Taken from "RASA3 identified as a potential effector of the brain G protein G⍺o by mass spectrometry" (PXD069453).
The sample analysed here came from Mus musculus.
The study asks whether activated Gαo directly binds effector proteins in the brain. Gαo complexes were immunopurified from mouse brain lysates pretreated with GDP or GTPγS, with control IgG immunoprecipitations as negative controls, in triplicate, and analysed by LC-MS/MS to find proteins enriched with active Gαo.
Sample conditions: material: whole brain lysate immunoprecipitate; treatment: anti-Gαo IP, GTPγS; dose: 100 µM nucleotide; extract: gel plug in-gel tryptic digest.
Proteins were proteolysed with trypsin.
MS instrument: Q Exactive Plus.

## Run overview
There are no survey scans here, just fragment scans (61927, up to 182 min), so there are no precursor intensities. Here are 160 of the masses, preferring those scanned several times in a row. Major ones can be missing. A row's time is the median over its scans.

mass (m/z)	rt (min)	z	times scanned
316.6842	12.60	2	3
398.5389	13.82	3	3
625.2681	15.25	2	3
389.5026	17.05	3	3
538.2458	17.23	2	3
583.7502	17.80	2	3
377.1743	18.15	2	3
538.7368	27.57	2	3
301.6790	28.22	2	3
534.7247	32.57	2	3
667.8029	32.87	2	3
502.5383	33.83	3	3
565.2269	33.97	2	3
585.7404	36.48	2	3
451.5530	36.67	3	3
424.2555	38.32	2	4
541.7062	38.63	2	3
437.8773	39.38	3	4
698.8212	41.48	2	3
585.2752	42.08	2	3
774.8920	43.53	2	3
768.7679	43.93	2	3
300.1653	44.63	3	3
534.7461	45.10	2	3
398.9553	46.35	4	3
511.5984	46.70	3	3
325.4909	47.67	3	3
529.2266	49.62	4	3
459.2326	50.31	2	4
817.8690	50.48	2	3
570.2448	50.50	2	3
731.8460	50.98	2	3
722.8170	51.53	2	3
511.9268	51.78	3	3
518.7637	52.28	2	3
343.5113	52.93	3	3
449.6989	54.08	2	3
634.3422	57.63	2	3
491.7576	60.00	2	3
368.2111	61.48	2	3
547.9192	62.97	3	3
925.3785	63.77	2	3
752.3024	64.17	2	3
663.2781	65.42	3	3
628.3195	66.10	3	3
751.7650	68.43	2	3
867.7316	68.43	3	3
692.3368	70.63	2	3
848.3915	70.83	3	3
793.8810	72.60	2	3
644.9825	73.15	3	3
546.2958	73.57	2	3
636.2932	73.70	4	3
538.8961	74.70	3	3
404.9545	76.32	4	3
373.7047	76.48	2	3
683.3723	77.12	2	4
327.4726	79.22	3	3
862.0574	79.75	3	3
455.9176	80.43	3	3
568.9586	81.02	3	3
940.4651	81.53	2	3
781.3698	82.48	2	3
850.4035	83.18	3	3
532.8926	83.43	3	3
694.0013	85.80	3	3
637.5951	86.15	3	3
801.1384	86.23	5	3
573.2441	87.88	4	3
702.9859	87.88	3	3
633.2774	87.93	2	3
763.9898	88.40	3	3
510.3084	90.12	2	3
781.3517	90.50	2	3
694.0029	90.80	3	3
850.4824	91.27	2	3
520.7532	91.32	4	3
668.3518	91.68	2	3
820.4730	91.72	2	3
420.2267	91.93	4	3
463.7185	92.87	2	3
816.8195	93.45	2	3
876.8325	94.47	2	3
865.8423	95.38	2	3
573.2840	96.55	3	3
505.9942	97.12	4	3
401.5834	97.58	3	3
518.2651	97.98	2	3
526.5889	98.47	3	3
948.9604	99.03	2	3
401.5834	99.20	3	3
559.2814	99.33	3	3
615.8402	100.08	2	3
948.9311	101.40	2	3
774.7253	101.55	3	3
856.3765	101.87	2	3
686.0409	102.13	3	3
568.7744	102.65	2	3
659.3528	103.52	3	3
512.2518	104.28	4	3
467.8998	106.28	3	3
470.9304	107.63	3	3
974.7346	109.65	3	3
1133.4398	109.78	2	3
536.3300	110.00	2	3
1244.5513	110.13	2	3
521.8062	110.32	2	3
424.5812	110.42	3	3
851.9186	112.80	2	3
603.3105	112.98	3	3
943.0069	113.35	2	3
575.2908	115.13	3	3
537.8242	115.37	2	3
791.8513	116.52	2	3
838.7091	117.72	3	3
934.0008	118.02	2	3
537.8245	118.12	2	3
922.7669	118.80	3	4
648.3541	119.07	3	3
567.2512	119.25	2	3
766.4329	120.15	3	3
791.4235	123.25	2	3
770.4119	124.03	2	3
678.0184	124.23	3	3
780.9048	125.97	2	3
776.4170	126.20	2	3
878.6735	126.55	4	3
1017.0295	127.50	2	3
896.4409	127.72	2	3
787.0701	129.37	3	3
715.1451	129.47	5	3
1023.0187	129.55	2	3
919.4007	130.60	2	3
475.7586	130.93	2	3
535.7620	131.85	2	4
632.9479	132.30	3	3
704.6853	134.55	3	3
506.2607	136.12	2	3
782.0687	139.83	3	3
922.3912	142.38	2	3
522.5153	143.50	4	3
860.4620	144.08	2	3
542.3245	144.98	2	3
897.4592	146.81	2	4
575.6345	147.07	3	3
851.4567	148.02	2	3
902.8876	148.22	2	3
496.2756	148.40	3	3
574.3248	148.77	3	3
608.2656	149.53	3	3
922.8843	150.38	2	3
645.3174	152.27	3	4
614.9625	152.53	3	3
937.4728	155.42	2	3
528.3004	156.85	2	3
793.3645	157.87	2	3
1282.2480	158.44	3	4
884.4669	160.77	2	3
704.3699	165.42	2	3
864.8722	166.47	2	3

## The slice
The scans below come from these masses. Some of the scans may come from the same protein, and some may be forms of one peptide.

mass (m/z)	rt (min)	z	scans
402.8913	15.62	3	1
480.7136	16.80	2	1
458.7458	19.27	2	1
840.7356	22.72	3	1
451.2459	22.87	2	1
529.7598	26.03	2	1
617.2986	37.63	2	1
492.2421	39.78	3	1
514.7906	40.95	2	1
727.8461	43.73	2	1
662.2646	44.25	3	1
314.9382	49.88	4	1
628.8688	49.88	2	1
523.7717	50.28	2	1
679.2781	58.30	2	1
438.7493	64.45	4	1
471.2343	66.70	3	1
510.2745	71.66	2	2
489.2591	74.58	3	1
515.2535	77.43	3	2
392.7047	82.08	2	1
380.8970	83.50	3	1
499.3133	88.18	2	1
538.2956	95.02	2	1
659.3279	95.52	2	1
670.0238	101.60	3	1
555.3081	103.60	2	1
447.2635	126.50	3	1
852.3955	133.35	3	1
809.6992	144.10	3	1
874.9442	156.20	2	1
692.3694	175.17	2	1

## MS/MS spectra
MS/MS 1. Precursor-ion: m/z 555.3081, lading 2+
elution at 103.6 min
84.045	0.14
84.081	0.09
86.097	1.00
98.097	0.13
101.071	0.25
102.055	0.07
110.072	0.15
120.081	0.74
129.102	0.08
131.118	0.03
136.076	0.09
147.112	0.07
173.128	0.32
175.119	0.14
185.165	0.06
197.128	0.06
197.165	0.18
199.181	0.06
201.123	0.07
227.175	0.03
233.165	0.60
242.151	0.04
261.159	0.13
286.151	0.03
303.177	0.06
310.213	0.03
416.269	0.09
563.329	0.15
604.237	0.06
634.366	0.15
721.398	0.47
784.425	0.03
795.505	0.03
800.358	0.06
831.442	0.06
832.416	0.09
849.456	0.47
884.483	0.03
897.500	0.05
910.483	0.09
Possible sequences: {"FLQSAFLQR": "high"}
Fragment ions: 84.045 imm. Q-NH3, 86.097 imm. L/I, 101.071 imm. Q, 120.081 imm. F, 175.119 y1, 233.165 a2, 242.151 LQ internal, 261.159 b2, 286.151 y2-NH3, 303.177 y2, 563.329 y4, 634.366 y5, 721.398 y6, 831.442 y7-H2O, 849.456 y7

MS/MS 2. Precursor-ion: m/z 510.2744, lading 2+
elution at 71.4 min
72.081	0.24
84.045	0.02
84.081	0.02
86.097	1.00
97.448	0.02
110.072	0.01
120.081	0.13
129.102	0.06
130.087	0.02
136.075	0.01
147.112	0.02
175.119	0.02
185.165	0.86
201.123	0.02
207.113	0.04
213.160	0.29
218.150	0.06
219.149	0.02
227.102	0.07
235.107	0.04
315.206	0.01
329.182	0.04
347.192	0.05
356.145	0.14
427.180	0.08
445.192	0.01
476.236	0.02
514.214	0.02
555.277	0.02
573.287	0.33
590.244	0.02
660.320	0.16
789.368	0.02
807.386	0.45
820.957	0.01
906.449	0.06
Possible sequences: {"IVFSPEEAK": "high"}
Fragment ions: 72.081 imm. V, 84.045 imm. E-H2O, 84.081 imm. K-NH3, 86.097 imm. L/I, 120.081 imm. F, 129.102 y1-H2O, 130.087 y1-NH3, 147.112 y1, 185.165 a2, 201.123 y2-NH3, 207.113 FS-CO internal, 213.160 b2, 218.150 y2, 227.102 PE internal, 235.107 FS internal, 329.182 y3-H2O, 347.192 y3, 356.145 PEE internal, 427.180 PEEA internal, 476.236 y4, 555.277 y5-H2O, 573.287 y5, 660.320 y6, 807.386 y7, 906.449 y8

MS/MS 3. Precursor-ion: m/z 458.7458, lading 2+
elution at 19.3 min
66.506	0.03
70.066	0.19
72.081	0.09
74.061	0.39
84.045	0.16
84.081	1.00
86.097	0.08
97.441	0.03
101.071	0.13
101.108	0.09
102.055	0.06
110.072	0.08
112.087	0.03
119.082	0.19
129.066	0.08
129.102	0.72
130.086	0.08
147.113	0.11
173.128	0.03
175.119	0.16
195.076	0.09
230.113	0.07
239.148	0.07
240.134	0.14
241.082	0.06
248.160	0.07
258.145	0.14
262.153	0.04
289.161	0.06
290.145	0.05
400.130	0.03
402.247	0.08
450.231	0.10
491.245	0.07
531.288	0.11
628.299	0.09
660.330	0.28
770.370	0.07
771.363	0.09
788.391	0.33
Possible sequences: {"KQEELNR": "high"}
Fragment ions: 84.045 imm. E-H2O, 84.081 imm. K-NH3, 86.097 imm. L/I, 101.071 imm. Q, 101.108 a1, 102.055 imm. E, 112.087 imm. R-NH3, 175.119 y1, 239.148 b2-H2O, 240.134 b2-NH3, 289.161 y2, 402.247 y3, 450.231 parent-NH3++, 531.288 y4, 660.330 y5, 771.363 y6-NH3, 788.391 y6

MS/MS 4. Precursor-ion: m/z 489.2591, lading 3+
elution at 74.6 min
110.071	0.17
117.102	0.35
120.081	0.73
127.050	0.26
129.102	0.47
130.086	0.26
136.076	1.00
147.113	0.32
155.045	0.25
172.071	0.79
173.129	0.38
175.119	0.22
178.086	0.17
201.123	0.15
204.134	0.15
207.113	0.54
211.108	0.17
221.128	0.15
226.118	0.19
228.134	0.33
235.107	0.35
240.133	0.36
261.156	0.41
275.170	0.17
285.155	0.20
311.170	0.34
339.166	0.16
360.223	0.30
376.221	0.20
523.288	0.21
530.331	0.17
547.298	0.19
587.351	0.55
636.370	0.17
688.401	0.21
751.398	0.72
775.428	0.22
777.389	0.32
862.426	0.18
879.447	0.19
Possible sequences: {"GNLAYATSTGGIVNK": "high"}
Fragment ions: 129.102 y1-H2O, 130.086 y1-NH3, 136.076 imm. Y, 147.113 y1, 155.045 b2-NH3, 172.071 b2, 228.134 GGI internal, 261.156 y2, 285.155 b3, 339.166 b4-NH3, 360.223 y3, 530.331 y5, 587.351 y6, 688.401 y7, 775.428 y8

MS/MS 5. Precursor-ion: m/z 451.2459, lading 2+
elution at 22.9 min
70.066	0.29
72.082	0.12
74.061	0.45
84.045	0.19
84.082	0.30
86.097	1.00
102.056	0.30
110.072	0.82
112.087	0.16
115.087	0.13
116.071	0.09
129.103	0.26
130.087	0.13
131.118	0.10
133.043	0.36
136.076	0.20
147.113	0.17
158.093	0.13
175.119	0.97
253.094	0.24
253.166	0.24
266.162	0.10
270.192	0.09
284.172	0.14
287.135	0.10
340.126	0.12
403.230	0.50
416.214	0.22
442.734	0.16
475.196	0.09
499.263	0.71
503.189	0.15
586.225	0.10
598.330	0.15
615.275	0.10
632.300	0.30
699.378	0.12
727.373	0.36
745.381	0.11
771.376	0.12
Possible sequences: {"LRNDVER": "high"}
Fragment ions: 72.082 imm. V, 84.045 imm. E-H2O, 86.097 imm. L/I, 102.056 imm. E, 112.087 imm. R-NH3, 158.093 y1-NH3, 175.119 y1, 253.166 b2-NH3, 270.192 b2, 287.135 y2-NH3, 403.230 y3, 442.734 parent-NH3++, 499.263 b4, 598.330 b5, 615.275 y5-NH3, 632.300 y5, 699.378 a6, 727.373 b6, 771.376 y6-NH3

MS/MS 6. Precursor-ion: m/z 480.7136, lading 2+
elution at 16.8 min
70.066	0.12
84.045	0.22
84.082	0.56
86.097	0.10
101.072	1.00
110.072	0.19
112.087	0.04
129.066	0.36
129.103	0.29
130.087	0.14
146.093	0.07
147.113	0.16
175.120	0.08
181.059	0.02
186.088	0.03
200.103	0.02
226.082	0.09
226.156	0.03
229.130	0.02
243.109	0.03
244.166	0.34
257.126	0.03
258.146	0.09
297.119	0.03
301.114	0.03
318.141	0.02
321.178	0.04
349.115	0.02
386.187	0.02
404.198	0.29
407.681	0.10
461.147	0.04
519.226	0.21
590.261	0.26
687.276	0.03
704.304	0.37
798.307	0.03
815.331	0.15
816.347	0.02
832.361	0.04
Possible sequences: {"GAQNADC[Carbamidomethyl]PK": "high"}
Fragment ions: 70.066 imm. P, 84.045 imm. Q-NH3, 84.082 imm. K-NH3, 101.072 a2, 129.066 b2, 129.103 y1-H2O, 130.087 y1-NH3, 147.113 y1, 186.088 NA internal, 200.103 AQ internal, 226.156 y2-H2O, 229.130 a3, 243.109 QN internal, 244.166 y2, 257.126 b3, 301.114 NAD internal, 386.187 y3-H2O, 404.198 y3, 407.681 y7-H2O++, 461.147 NADC[Carbamidomethyl] internal, 519.226 y4, 590.261 y5, 687.276 y6-NH3, 704.304 y6, 815.331 y7-NH3, 832.361 y7

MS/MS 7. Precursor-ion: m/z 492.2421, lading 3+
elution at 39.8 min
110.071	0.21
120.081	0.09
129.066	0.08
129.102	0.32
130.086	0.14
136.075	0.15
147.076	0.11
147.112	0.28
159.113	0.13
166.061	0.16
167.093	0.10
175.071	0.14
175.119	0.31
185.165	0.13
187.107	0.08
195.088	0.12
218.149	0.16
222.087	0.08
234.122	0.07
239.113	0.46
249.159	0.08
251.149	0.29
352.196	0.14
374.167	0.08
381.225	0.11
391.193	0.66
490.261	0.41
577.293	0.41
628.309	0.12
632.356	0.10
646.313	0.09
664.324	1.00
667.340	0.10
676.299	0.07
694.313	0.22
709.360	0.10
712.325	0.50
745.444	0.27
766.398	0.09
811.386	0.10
Possible sequences: {"IHTTSDGVSSVSER": "high"}
Fragment ions: 110.071 imm. H, 147.076 SS-CO internal, 159.113 VS-CO internal, 175.071 SS internal, 175.119 y1, 187.107 VS internal, 239.113 HT internal, 251.149 b2, 352.196 b3, 374.167 y3-NH3, 391.193 y3, 490.261 y4, 577.293 y5, 646.313 y6-H2O, 664.324 y6, 694.313 b7-H2O, 712.325 b7, 811.386 b8

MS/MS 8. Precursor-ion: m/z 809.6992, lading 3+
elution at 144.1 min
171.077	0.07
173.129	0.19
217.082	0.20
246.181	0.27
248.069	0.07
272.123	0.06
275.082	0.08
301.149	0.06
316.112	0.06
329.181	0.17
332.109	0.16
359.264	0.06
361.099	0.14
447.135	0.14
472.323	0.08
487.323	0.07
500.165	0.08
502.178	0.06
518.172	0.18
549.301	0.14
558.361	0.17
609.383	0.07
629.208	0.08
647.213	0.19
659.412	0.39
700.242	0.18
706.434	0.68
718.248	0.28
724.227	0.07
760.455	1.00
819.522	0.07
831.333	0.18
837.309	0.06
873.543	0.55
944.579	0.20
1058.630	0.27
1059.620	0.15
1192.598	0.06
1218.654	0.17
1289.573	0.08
Possible sequences: {"TDDDAEAIC[Carbamidomethyl]SMC[Carbamidomethyl]NALTTAQIVK": "high"}
Fragment ions: 217.082 b2, 246.181 y2, 248.069 C[Carbamidomethyl]S internal, 272.123 AEA internal, 275.082 C[Carbamidomethyl]N internal, 301.149 TAQ internal, 316.112 DAE internal, 332.109 b3, 359.264 y3, 447.135 b4, 487.323 y4, 500.165 b5-H2O, 518.172 b5, 558.361 y5, 629.208 b6-H2O, 647.213 b6, 659.412 y6, 700.242 b7-H2O, 718.248 b7, 760.455 y7, 831.333 b8, 873.543 y8, 944.579 y9, 1058.630 y10, 1218.654 y11

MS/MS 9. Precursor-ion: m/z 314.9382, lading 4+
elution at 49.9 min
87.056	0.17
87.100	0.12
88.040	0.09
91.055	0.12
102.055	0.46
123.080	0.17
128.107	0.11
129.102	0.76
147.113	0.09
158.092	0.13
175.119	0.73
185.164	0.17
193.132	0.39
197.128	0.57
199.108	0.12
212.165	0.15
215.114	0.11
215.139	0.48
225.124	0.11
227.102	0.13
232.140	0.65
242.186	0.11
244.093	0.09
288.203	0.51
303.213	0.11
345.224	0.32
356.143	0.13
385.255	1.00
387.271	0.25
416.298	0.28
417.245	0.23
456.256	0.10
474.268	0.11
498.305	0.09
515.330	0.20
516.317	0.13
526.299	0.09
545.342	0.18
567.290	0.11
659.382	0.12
Possible sequences: {"LKNELNELRK": "fairly high"}
Fragment ions: 87.056 imm. N, 102.055 imm. E, 129.102 y1-H2O, 147.113 y1, 242.186 b2, 303.213 y2, 416.298 y3, 545.342 y4, 659.382 y5

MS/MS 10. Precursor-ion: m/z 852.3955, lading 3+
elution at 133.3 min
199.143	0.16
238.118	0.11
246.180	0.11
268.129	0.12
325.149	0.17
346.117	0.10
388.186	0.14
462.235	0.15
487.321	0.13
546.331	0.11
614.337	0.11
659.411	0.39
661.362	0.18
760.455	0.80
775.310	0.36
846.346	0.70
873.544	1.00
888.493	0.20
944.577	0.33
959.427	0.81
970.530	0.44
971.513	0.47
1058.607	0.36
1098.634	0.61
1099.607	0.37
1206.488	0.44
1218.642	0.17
Relative to scan 8, the neutral mass is about 128.09 Da heavier. The peaks in common include that scan's y2, y4, y6, y7, y8, y9, y10 and y11. Moved by the same mass: scan 8's b6 to 775.310 (b7 here), b7 to 846.346 (b8 here), b8 to 959.427 (b9 here).
Possible sequences: {"KTDDDAEAIC[Carbamidomethyl]SMC[Carbamidomethyl]NALTTAQIVK": "high"}
Fragment ions: 246.180 y2, 346.117 C[Carbamidomethyl]NA internal, 487.321 y4, 659.411 y6, 760.455 y7, 775.310 b7, 846.346 b8, 873.544 y8, 944.577 y9, 959.427 b9, 1058.607 y10, 1206.488 b11, 1218.642 y11

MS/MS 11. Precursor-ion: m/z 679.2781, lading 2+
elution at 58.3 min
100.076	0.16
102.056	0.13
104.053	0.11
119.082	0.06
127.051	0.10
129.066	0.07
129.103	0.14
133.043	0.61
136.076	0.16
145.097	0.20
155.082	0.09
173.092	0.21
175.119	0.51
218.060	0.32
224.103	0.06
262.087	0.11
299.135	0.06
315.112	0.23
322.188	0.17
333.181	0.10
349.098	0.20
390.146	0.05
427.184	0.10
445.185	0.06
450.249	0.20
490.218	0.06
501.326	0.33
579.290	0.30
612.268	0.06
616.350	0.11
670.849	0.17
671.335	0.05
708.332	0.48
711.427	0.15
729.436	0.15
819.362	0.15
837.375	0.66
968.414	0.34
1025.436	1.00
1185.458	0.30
Possible sequences: {"ATC[Carbamidomethyl]GMEEEQFR": "high"}
Fragment ions: 102.056 imm. E, 104.053 imm. M, 133.043 imm. C(cam), 145.097 a2, 155.082 b2-H2O, 173.092 b2, 175.119 y1, 218.060 C[Carbamidomethyl]G internal, 262.087 TC[Carbamidomethyl] internal, 315.112 b3-H2O, 322.188 y2, 349.098 C[Carbamidomethyl]GM internal, 390.146 b4, 450.249 y3, 579.290 y4, 708.332 y5, 819.362 y6-H2O, 837.375 y6, 968.414 y7, 1025.436 y8, 1185.458 y9

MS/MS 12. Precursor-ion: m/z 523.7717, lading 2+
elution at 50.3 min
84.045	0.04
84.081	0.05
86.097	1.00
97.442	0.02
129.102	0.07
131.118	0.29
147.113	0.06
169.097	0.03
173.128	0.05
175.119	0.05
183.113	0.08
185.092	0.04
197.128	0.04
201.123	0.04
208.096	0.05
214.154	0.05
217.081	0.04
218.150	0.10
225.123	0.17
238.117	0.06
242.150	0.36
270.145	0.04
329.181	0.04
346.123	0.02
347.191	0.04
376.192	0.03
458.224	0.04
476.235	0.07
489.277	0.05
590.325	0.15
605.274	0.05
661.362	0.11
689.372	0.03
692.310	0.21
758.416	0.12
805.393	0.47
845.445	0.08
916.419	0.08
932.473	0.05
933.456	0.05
Possible sequences: {"LQLSEEEAK": "high"}
Fragment ions: 84.045 imm. E-H2O, 84.081 imm. K-NH3, 86.097 imm. L/I, 129.102 y1-H2O, 147.113 y1, 201.123 y2-NH3, 214.154 a2, 217.081 SE internal, 218.150 y2, 225.123 b2-NH3, 242.150 b2, 329.181 y3-H2O, 346.123 SEE internal, 347.191 y3, 458.224 y4-H2O, 476.235 y4, 605.274 y5, 692.310 y6, 805.393 y7, 916.419 y8-NH3, 933.456 y8

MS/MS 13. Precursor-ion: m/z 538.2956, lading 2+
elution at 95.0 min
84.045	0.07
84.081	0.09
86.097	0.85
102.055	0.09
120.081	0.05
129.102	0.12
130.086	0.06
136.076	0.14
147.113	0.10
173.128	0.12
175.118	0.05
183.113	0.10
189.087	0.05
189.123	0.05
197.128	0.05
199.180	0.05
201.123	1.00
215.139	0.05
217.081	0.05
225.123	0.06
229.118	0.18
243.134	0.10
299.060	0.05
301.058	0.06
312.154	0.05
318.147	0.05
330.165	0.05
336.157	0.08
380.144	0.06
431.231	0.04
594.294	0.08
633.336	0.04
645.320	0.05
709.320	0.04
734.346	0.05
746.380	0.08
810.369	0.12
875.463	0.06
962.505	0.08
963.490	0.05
Possible sequences: {"LSELC[Carbamidomethyl]NVLK": "high"}
Fragment ions: 84.045 imm. E-H2O, 84.081 imm. K-NH3, 86.097 imm. L/I, 102.055 imm. E, 129.102 y1-H2O, 130.086 y1-NH3, 147.113 y1, 173.128 a2, 183.113 b2-H2O, 189.087 SE-CO internal, 201.123 b2, 215.139 EL-CO internal, 217.081 SE internal, 225.123 EL-H2O internal, 243.134 EL internal, 312.154 b3-H2O, 330.165 b3, 633.336 y5, 875.463 y7

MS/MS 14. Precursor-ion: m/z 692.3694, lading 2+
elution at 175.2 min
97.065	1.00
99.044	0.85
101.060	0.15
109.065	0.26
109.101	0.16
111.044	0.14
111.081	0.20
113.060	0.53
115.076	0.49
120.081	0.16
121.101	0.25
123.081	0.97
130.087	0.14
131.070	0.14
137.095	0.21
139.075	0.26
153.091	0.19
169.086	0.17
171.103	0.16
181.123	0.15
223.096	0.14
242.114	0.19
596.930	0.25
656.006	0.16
Possible sequences: no confident match

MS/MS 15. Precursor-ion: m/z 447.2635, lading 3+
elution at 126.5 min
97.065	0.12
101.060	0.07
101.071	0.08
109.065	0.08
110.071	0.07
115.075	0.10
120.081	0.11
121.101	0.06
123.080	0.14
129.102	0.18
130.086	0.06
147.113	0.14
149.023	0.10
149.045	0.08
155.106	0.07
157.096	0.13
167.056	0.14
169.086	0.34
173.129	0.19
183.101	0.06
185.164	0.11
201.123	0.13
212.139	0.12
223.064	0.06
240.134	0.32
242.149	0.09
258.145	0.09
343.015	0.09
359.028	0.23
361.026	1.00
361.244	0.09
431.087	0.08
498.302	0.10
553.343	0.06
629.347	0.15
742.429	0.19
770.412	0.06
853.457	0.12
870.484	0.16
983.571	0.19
Possible sequences: {"VGTVLQLMHTLK": "high"}
Fragment ions: 101.071 imm. Q, 110.071 imm. H, 129.102 a2, 130.086 y1-NH3, 147.113 y1, 157.096 b2, 240.134 b3-H2O, 258.145 b3, 361.244 y3, 498.302 y4, 629.347 y5, 742.429 y6, 853.457 y7-NH3, 870.484 y7, 983.571 y8

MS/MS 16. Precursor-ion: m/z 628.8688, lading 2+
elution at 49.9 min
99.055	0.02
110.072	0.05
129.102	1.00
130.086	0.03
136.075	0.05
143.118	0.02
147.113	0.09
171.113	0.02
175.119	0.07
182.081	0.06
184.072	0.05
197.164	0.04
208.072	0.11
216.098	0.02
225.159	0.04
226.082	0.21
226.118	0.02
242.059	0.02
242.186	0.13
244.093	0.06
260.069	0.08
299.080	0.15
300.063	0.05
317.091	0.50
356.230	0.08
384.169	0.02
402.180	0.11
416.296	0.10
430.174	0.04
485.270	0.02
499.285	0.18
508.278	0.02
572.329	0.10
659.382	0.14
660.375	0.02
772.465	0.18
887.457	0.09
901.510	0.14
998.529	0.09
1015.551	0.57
The same neutral mass as scan 9, in a different charge state and at about the same time. The peaks in common include scan 9's b2, y1, y3 and y5.
Possible sequences: {"LKNELNELRK": "high"}
Fragment ions: 129.102 y1-H2O, 130.086 y1-NH3, 147.113 y1, 225.159 b2-NH3, 242.186 b2, 356.230 b3, 416.296 y3, 485.270 b4, 508.278 y8++, 572.329 y9++, 659.382 y5, 772.465 y6, 901.510 y7, 998.529 y8-NH3, 1015.551 y8

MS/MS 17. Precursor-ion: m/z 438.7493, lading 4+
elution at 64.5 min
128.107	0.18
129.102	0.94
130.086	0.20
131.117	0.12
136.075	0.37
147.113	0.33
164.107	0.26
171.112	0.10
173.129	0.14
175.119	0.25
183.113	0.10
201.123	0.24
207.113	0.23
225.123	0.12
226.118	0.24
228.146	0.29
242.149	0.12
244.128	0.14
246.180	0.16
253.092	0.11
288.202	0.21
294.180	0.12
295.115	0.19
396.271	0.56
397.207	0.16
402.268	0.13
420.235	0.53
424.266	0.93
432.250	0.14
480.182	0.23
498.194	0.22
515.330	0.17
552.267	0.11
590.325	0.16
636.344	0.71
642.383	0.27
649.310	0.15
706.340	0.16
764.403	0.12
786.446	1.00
Possible sequences: {"RAPVIDADKPVSSQLR": "fairly high"}
Fragment ions: 175.119 y1, 228.146 b2, 288.202 y2, 396.271 a4, 424.266 b4, 590.325 y5, 786.446 y7

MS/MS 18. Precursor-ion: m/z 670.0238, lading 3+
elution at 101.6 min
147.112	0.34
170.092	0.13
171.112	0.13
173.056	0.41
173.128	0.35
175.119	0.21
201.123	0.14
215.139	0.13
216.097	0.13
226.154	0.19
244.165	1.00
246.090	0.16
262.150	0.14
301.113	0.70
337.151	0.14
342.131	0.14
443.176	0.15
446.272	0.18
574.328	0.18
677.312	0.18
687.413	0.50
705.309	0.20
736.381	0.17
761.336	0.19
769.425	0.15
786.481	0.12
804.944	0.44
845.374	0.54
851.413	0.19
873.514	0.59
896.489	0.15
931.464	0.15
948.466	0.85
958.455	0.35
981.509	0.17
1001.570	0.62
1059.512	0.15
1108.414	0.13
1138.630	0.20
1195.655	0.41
Possible sequences: {"GDQVATLQGHQSVIQALSR": "high"}
Fragment ions: 171.112 VA internal, 173.056 b2, 173.128 LS-CO internal, 175.119 y1, 201.123 LS internal, 215.139 TL internal, 216.097 QS internal, 262.150 y2, 301.113 b3, 446.272 y4, 574.328 y5, 687.413 y6, 769.425 y14++, 786.481 y7, 804.944 y15++, 873.514 y8, 1001.570 y9, 1138.630 y10, 1195.655 y11

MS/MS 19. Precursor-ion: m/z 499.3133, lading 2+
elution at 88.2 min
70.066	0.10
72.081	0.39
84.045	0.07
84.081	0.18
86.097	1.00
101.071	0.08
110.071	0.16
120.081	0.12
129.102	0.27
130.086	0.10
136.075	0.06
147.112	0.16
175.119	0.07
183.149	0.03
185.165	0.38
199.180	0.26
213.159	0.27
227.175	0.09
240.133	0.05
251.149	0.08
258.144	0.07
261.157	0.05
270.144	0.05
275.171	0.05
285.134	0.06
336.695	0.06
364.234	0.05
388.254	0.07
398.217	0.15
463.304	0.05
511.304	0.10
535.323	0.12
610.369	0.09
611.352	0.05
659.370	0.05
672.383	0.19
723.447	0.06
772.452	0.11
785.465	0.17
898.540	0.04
Possible sequences: {"VLLHFIQK": "high"}
Fragment ions: 72.081 imm. V, 84.045 imm. Q-NH3, 84.081 imm. K-NH3, 86.097 imm. L/I, 101.071 imm. Q, 110.071 imm. H, 120.081 imm. F, 129.102 y1-H2O, 130.086 y1-NH3, 147.112 y1, 185.165 a2, 199.180 LL-CO internal, 213.159 b2, 227.175 LL internal, 251.149 LH internal, 258.144 y2-NH3, 275.171 y2, 285.134 HF internal, 336.695 y5++, 364.234 LLH internal, 388.254 y3, 398.217 LHF internal, 463.304 b4, 511.304 LLHF internal, 535.323 y4, 610.369 b5, 672.383 y5, 723.447 b6, 785.465 y6, 898.540 y7

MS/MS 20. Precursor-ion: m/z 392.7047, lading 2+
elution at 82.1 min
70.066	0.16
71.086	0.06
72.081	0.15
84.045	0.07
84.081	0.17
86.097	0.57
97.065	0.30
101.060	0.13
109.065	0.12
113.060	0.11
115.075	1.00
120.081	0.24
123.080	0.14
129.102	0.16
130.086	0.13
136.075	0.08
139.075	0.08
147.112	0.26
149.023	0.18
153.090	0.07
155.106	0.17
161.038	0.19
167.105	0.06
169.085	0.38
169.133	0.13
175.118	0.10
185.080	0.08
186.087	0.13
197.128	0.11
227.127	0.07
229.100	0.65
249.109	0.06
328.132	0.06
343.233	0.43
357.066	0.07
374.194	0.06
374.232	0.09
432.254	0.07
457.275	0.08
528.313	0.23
Possible sequences: {"C[Pyro-carbamidomethyl]IANPVK": "medium"}
Fragment ions: 70.066 imm. P, 72.081 imm. V, 84.081 imm. K-NH3, 86.097 imm. L/I, 129.102 y1-H2O, 130.086 y1-NH3, 147.112 y1, 229.100 a2, 328.132 b3, 343.233 y3, 457.275 y4, 528.313 y5

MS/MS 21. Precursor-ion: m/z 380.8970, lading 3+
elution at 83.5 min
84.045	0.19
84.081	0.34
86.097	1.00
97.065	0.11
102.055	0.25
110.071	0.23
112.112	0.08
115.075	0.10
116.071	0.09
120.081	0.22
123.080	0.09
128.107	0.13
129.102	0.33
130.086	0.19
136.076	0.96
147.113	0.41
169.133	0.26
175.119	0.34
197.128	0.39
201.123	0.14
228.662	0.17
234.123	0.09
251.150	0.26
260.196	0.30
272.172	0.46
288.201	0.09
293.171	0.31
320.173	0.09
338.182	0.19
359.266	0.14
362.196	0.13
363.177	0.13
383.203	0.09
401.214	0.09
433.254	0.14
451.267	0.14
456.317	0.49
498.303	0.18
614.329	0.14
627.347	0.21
Possible sequences: {"LHSLYAPVIK": "high"}
Fragment ions: 84.081 imm. K-NH3, 86.097 imm. L/I, 110.071 imm. H, 129.102 y1-H2O, 130.086 y1-NH3, 136.076 imm. Y, 147.113 y1, 169.133 PV-CO internal, 197.128 PV internal, 201.123 SL internal, 228.662 y4++, 251.150 b2, 260.196 y2, 320.173 b3-H2O, 338.182 b3, 359.266 y3, 433.254 b4-H2O, 451.267 b4, 456.317 y4, 614.329 b5

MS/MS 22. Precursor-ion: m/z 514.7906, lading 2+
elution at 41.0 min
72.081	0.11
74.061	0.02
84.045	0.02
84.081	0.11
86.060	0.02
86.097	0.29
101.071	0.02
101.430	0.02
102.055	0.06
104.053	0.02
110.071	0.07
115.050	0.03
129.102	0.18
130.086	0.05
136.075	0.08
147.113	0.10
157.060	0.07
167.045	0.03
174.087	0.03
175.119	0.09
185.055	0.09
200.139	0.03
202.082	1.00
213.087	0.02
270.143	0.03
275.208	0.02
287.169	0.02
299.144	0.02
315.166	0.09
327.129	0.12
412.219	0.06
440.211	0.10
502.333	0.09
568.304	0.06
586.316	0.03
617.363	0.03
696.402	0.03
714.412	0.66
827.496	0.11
Possible sequences: {"SNLPDNLKK": "high"}
Fragment ions: 84.081 imm. K-NH3, 86.097 imm. L/I, 129.102 y1-H2O, 130.086 y1-NH3, 147.113 y1, 174.087 a2, 185.055 b2-NH3, 202.082 b2, 213.087 PD internal, 275.208 y2, 287.169 a3, 315.166 b3, 327.129 PDN internal, 412.219 b4, 440.211 NLPD internal, 502.333 y4, 568.304 PDNLK internal, 617.363 y5, 696.402 y6-H2O, 714.412 y6, 827.496 y7

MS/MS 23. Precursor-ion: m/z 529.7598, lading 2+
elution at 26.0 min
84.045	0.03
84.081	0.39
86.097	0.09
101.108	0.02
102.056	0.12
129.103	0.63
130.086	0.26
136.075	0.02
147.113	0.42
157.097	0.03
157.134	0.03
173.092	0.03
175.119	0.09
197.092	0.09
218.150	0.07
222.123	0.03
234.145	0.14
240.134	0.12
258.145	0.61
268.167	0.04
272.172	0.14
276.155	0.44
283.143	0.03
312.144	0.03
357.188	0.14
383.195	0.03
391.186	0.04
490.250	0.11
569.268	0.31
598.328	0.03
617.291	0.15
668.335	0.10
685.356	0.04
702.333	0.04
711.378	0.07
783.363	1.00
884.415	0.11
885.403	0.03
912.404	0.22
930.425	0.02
Possible sequences: {"AERPDVDEK": "high"}
Fragment ions: 84.045 imm. E-H2O, 84.081 imm. K-NH3, 101.108 imm. K, 102.056 imm. E, 129.103 y1-H2O, 130.086 y1-NH3, 147.113 y1, 173.092 a2, 258.145 y2-H2O, 276.155 y2, 357.188 b3, 391.186 y3, 490.250 y4, 569.268 b5, 668.335 b6, 702.333 y6, 783.363 b7, 884.415 a8, 912.404 b8

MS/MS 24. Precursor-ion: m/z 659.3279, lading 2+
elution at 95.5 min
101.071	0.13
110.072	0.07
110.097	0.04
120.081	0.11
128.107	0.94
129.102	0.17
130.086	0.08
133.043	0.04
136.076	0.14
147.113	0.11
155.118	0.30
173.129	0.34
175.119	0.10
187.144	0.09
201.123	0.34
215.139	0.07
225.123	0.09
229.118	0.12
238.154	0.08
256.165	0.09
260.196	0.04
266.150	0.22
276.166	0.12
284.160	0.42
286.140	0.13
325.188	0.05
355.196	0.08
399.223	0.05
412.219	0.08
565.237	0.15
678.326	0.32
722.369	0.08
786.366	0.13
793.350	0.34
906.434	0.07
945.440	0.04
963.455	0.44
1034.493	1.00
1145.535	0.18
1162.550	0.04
Possible sequences: {"[Acetyl]-LQAGIDLC[Carbamidomethyl]ETR": "fairly high"}
Fragment ions: 101.071 imm. Q, 128.107 a1, 133.043 imm. C(cam), 175.119 y1, 201.123 ID-CO internal, 229.118 ID internal, 256.165 a2, 266.150 b2-H2O, 276.166 y2, 284.160 b2, 286.140 GID internal, 355.196 b3, 399.223 GIDL internal, 412.219 b4, 565.237 y4, 678.326 y5, 793.350 y6, 906.434 y7, 945.440 y8-H2O, 963.455 y8, 1034.493 y9, 1145.535 y10-NH3, 1162.550 y10

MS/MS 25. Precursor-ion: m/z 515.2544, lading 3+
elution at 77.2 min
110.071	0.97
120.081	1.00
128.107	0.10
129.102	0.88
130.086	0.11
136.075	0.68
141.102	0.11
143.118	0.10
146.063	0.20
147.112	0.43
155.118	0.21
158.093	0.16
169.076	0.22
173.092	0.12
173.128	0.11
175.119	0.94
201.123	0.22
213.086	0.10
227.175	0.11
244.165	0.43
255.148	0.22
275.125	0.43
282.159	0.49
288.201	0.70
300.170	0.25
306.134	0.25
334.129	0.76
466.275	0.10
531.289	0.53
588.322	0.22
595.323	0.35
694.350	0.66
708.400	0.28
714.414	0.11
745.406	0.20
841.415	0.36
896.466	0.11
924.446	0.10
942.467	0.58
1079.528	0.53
Possible sequences: {"EKDFQGMLEYKR": "fairly high"}
Fragment ions: 120.081 imm. F, 136.075 imm. Y, 158.093 y1-NH3, 175.119 y1, 466.275 y3, 595.323 y4, 708.400 y5, 896.466 y7

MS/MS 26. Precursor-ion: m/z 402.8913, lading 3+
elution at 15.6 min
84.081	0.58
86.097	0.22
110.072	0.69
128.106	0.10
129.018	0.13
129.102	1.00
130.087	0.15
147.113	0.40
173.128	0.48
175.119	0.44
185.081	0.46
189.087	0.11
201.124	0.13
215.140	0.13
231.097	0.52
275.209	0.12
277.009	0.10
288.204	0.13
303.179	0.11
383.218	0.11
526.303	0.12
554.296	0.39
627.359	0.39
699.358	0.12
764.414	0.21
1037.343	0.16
Possible sequences: {"VTEIHTHNKK": "high"}
Fragment ions: 84.081 imm. K-NH3, 86.097 imm. L/I, 110.072 imm. H, 129.102 y1-H2O, 130.087 y1-NH3, 147.113 y1, 173.128 a2, 201.124 b2, 231.097 TE internal, 275.209 y2, 526.303 y4, 554.296 y9++, 627.359 y5, 764.414 y6

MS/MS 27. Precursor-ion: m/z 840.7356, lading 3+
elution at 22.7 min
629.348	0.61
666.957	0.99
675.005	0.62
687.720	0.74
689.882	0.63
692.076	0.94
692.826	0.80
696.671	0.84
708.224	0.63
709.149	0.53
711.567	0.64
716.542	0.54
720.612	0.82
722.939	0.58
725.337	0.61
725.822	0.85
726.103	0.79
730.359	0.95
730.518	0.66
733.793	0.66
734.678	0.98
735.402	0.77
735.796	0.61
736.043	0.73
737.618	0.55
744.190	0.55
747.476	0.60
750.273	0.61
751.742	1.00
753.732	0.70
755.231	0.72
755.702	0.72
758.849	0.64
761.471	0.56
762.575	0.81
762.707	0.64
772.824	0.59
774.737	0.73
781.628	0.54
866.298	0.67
Possible sequences: no peptide assigned

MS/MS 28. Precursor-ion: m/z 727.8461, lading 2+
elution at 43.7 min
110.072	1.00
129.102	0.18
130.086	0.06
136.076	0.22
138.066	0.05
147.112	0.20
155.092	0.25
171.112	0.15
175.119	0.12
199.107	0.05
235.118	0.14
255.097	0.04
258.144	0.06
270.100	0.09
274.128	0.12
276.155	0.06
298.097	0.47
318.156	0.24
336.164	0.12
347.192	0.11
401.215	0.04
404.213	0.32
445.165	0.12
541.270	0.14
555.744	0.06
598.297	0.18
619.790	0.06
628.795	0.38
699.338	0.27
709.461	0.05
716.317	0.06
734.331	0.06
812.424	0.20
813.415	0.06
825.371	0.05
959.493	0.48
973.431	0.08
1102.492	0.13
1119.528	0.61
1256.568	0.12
Possible sequences: {"TPHC[Carbamidomethyl]FLTGHGAEK": "high"}
Fragment ions: 110.072 imm. H, 129.102 y1-H2O, 130.086 y1-NH3, 147.112 y1, 171.112 a2, 199.107 b2, 235.118 PH internal, 258.144 y2-H2O, 270.100 HC[Carbamidomethyl]-CO internal, 276.155 y2, 298.097 HC[Carbamidomethyl] internal, 318.156 b3-H2O, 336.164 b3, 347.192 y3, 404.213 y4, 445.165 HC[Carbamidomethyl]F internal, 541.270 y5, 598.297 y6, 619.790 y11-H2O++, 628.795 y11++, 699.338 y7, 812.424 y8, 959.493 y9, 1102.492 y10-NH3, 1119.528 y10, 1256.568 y11

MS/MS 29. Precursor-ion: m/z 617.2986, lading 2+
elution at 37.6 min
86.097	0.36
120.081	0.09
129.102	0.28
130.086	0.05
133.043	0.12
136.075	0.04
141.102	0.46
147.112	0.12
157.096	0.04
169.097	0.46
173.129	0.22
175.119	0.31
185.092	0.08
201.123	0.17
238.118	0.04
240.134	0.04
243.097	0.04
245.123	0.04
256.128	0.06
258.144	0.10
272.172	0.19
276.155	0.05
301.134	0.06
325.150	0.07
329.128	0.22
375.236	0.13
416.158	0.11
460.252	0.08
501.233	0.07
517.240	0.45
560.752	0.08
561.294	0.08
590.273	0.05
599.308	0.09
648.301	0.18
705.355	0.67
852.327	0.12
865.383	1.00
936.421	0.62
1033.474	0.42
Possible sequences: {"LSPAC[Carbamidomethyl]SGTSTPR": "high"}
Fragment ions: 86.097 imm. L/I, 133.043 imm. C(cam), 141.102 PA-CO internal, 157.096 SP-CO internal, 169.097 PA internal, 173.129 a2, 175.119 y1, 185.092 SP internal, 201.123 b2, 238.118 SPA-H2O internal, 256.128 SPA internal, 272.172 y2, 329.128 PAC[Carbamidomethyl] internal, 416.158 SPAC[Carbamidomethyl] internal, 460.252 y4, 517.240 y10++, 560.752 y11++, 561.294 y5, 705.355 y7, 865.383 y8, 936.421 y9, 1033.474 y10

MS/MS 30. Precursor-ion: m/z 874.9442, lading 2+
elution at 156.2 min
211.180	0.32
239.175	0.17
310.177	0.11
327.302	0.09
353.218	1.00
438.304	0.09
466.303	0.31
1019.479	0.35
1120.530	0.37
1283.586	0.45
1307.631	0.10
Possible sequences: {"[Delta:H(2)C(2)]-VLNLYTPVNEFEER": "very low"}
Fragment ions: 211.180 a2, 239.175 b2, 353.218 b3, 438.304 a4, 466.303 b4, 1019.479 y8, 1120.530 y9, 1283.586 y10

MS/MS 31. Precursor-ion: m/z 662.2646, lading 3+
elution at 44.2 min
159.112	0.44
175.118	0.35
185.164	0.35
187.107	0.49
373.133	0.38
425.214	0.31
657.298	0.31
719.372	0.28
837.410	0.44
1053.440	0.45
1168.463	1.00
Possible sequences: {"VSEDEQEDSGHDTMSYR": "fairly high"}
Fragment ions: 159.112 a2, 175.118 y1, 187.107 b2, 373.133 DEQ internal, 425.214 y3, 657.298 y5, 1053.440 y9, 1168.463 y10

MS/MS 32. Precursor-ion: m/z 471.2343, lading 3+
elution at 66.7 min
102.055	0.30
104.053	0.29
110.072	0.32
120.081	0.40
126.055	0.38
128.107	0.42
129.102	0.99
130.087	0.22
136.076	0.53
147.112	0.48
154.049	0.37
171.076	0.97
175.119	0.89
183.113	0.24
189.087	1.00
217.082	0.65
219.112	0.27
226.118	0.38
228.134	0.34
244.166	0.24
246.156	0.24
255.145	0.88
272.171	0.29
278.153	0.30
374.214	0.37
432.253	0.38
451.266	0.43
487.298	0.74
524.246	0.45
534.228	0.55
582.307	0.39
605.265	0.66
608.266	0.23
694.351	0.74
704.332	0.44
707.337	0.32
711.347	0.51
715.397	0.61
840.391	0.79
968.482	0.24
Possible sequences: {"SEINKEEMYIR": "high"}
Fragment ions: 102.055 imm. E, 104.053 imm. M, 136.076 imm. Y, 175.119 y1, 189.087 a2, 217.082 b2, 451.266 y3, 582.307 y4, 711.347 y5, 840.391 y6, 968.482 y7

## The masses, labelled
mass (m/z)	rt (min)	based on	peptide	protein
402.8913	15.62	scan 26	VTEIHTHNKK	Tnfaip8l3
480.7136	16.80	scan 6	GAQNADC[Carbamidomethyl]PK	Asrgl1
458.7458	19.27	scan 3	KQEELNR	Scamp3
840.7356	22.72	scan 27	not assigned	-
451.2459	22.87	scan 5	LRNDVER	Myo5a
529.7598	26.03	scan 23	AERPDVDEK	Dync1h1
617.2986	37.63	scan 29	LSPAC[Carbamidomethyl]SGTSTPR	Dock3
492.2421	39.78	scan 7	IHTTSDGVSSVSER	Nbea
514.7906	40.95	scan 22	SNLPDNLKK	Dync1h1
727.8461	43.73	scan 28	TPHC[Carbamidomethyl]FLTGHGAEK	Asrgl1
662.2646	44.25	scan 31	VSEDEQEDSGHDTMSYR	Prex1
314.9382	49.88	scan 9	LKNELNELRK	Myo5a
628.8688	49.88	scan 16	LKNELNELRK	Myo5a
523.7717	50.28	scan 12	LQLSEEEAK	Myo5a
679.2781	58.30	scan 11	ATC[Carbamidomethyl]GMEEEQFR	Dock3
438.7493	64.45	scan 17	RAPVIDADKPVSSQLR	Dync1h1
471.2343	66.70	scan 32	SEINKEEMYIR	Dock3
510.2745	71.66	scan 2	IVFSPEEAK	Sucla2
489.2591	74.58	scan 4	GNLAYATSTGGIVNK	Asrgl1
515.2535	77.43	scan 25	EKDFQGMLEYKR	Myo5a
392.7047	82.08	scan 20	C[Pyro-carbamidomethyl]IANPVK (uncertain)	Asrgl1, if the peptide is right
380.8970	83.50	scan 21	LHSLYAPVIK	Prex1
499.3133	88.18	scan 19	VLLHFIQK	Prxl2b
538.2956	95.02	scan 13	LSELC[Carbamidomethyl]NVLK	Ipo4
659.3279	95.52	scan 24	[Acetyl]-LQAGIDLC[Carbamidomethyl]ETR	Asrgl1
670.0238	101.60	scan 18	GDQVATLQGHQSVIQALSR	Camsap1
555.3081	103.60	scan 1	FLQSAFLQR	Prex1
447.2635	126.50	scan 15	VGTVLQLMHTLK	Nbea
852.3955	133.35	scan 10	KTDDDAEAIC[Carbamidomethyl]SMC[Carbamidomethyl]NALTTAQIVK	Myo5a
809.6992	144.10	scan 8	TDDDAEAIC[Carbamidomethyl]SMC[Carbamidomethyl]NALTTAQIVK	Myo5a
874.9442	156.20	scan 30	[Delta:H(2)C(2)]-VLNLYTPVNEFEER (only a guess)	Myo5a, if the peptide is right
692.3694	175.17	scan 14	not assigned	-

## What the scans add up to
- Scans 1, 21 and 31: 3 peptides of Phosphatidylinositol 3,4,5-trisphosphate-dependent Rac exchanger 1 protein (Prex1, Q69ZK0). These scans cover residues 65-73, 516-525 and 1142-1158 of its 1650 residues.
- Scans 4, 6, 24 and 28: 4 peptides of Isoaspartyl peptidase/L-asparaginase (Asrgl1, Q8C0M9). These scans cover residues 129-141, 173-181, 195-209 and 310-320 of its 326 residues. Scan 20 may belong here too.
- Scans 5, 8, 9, 10, 12, 16 and 25: 6 peptides of Unconventional myosin-Va (Myo5a, Q99104). These scans cover residues 964-979, 1218-1227, 1468-1479 and 1757-1779 of its 1853 residues. Scan 30 may belong here too.
- Scans 7 and 15: 2 peptides of Neurobeachin (Nbea, Q9EPN1). These scans cover residues 627-638 and 1200-1213 of its 2936 residues.
- Scans 11, 29 and 32: 3 peptides of Dedicator of cytokinesis protein 3 (Dock3, Q8CIQ7). These scans cover residues 746-756, 1226-1236 and 1633-1644 of its 2027 residues.
- Scans 17, 22 and 23: 3 peptides of Cytoplasmic dynein 1 heavy chain 1 (Dync1h1, Q9JHU4). These scans cover residues 119-134, 2024-2032 and 3717-3725 of its 4644 residues.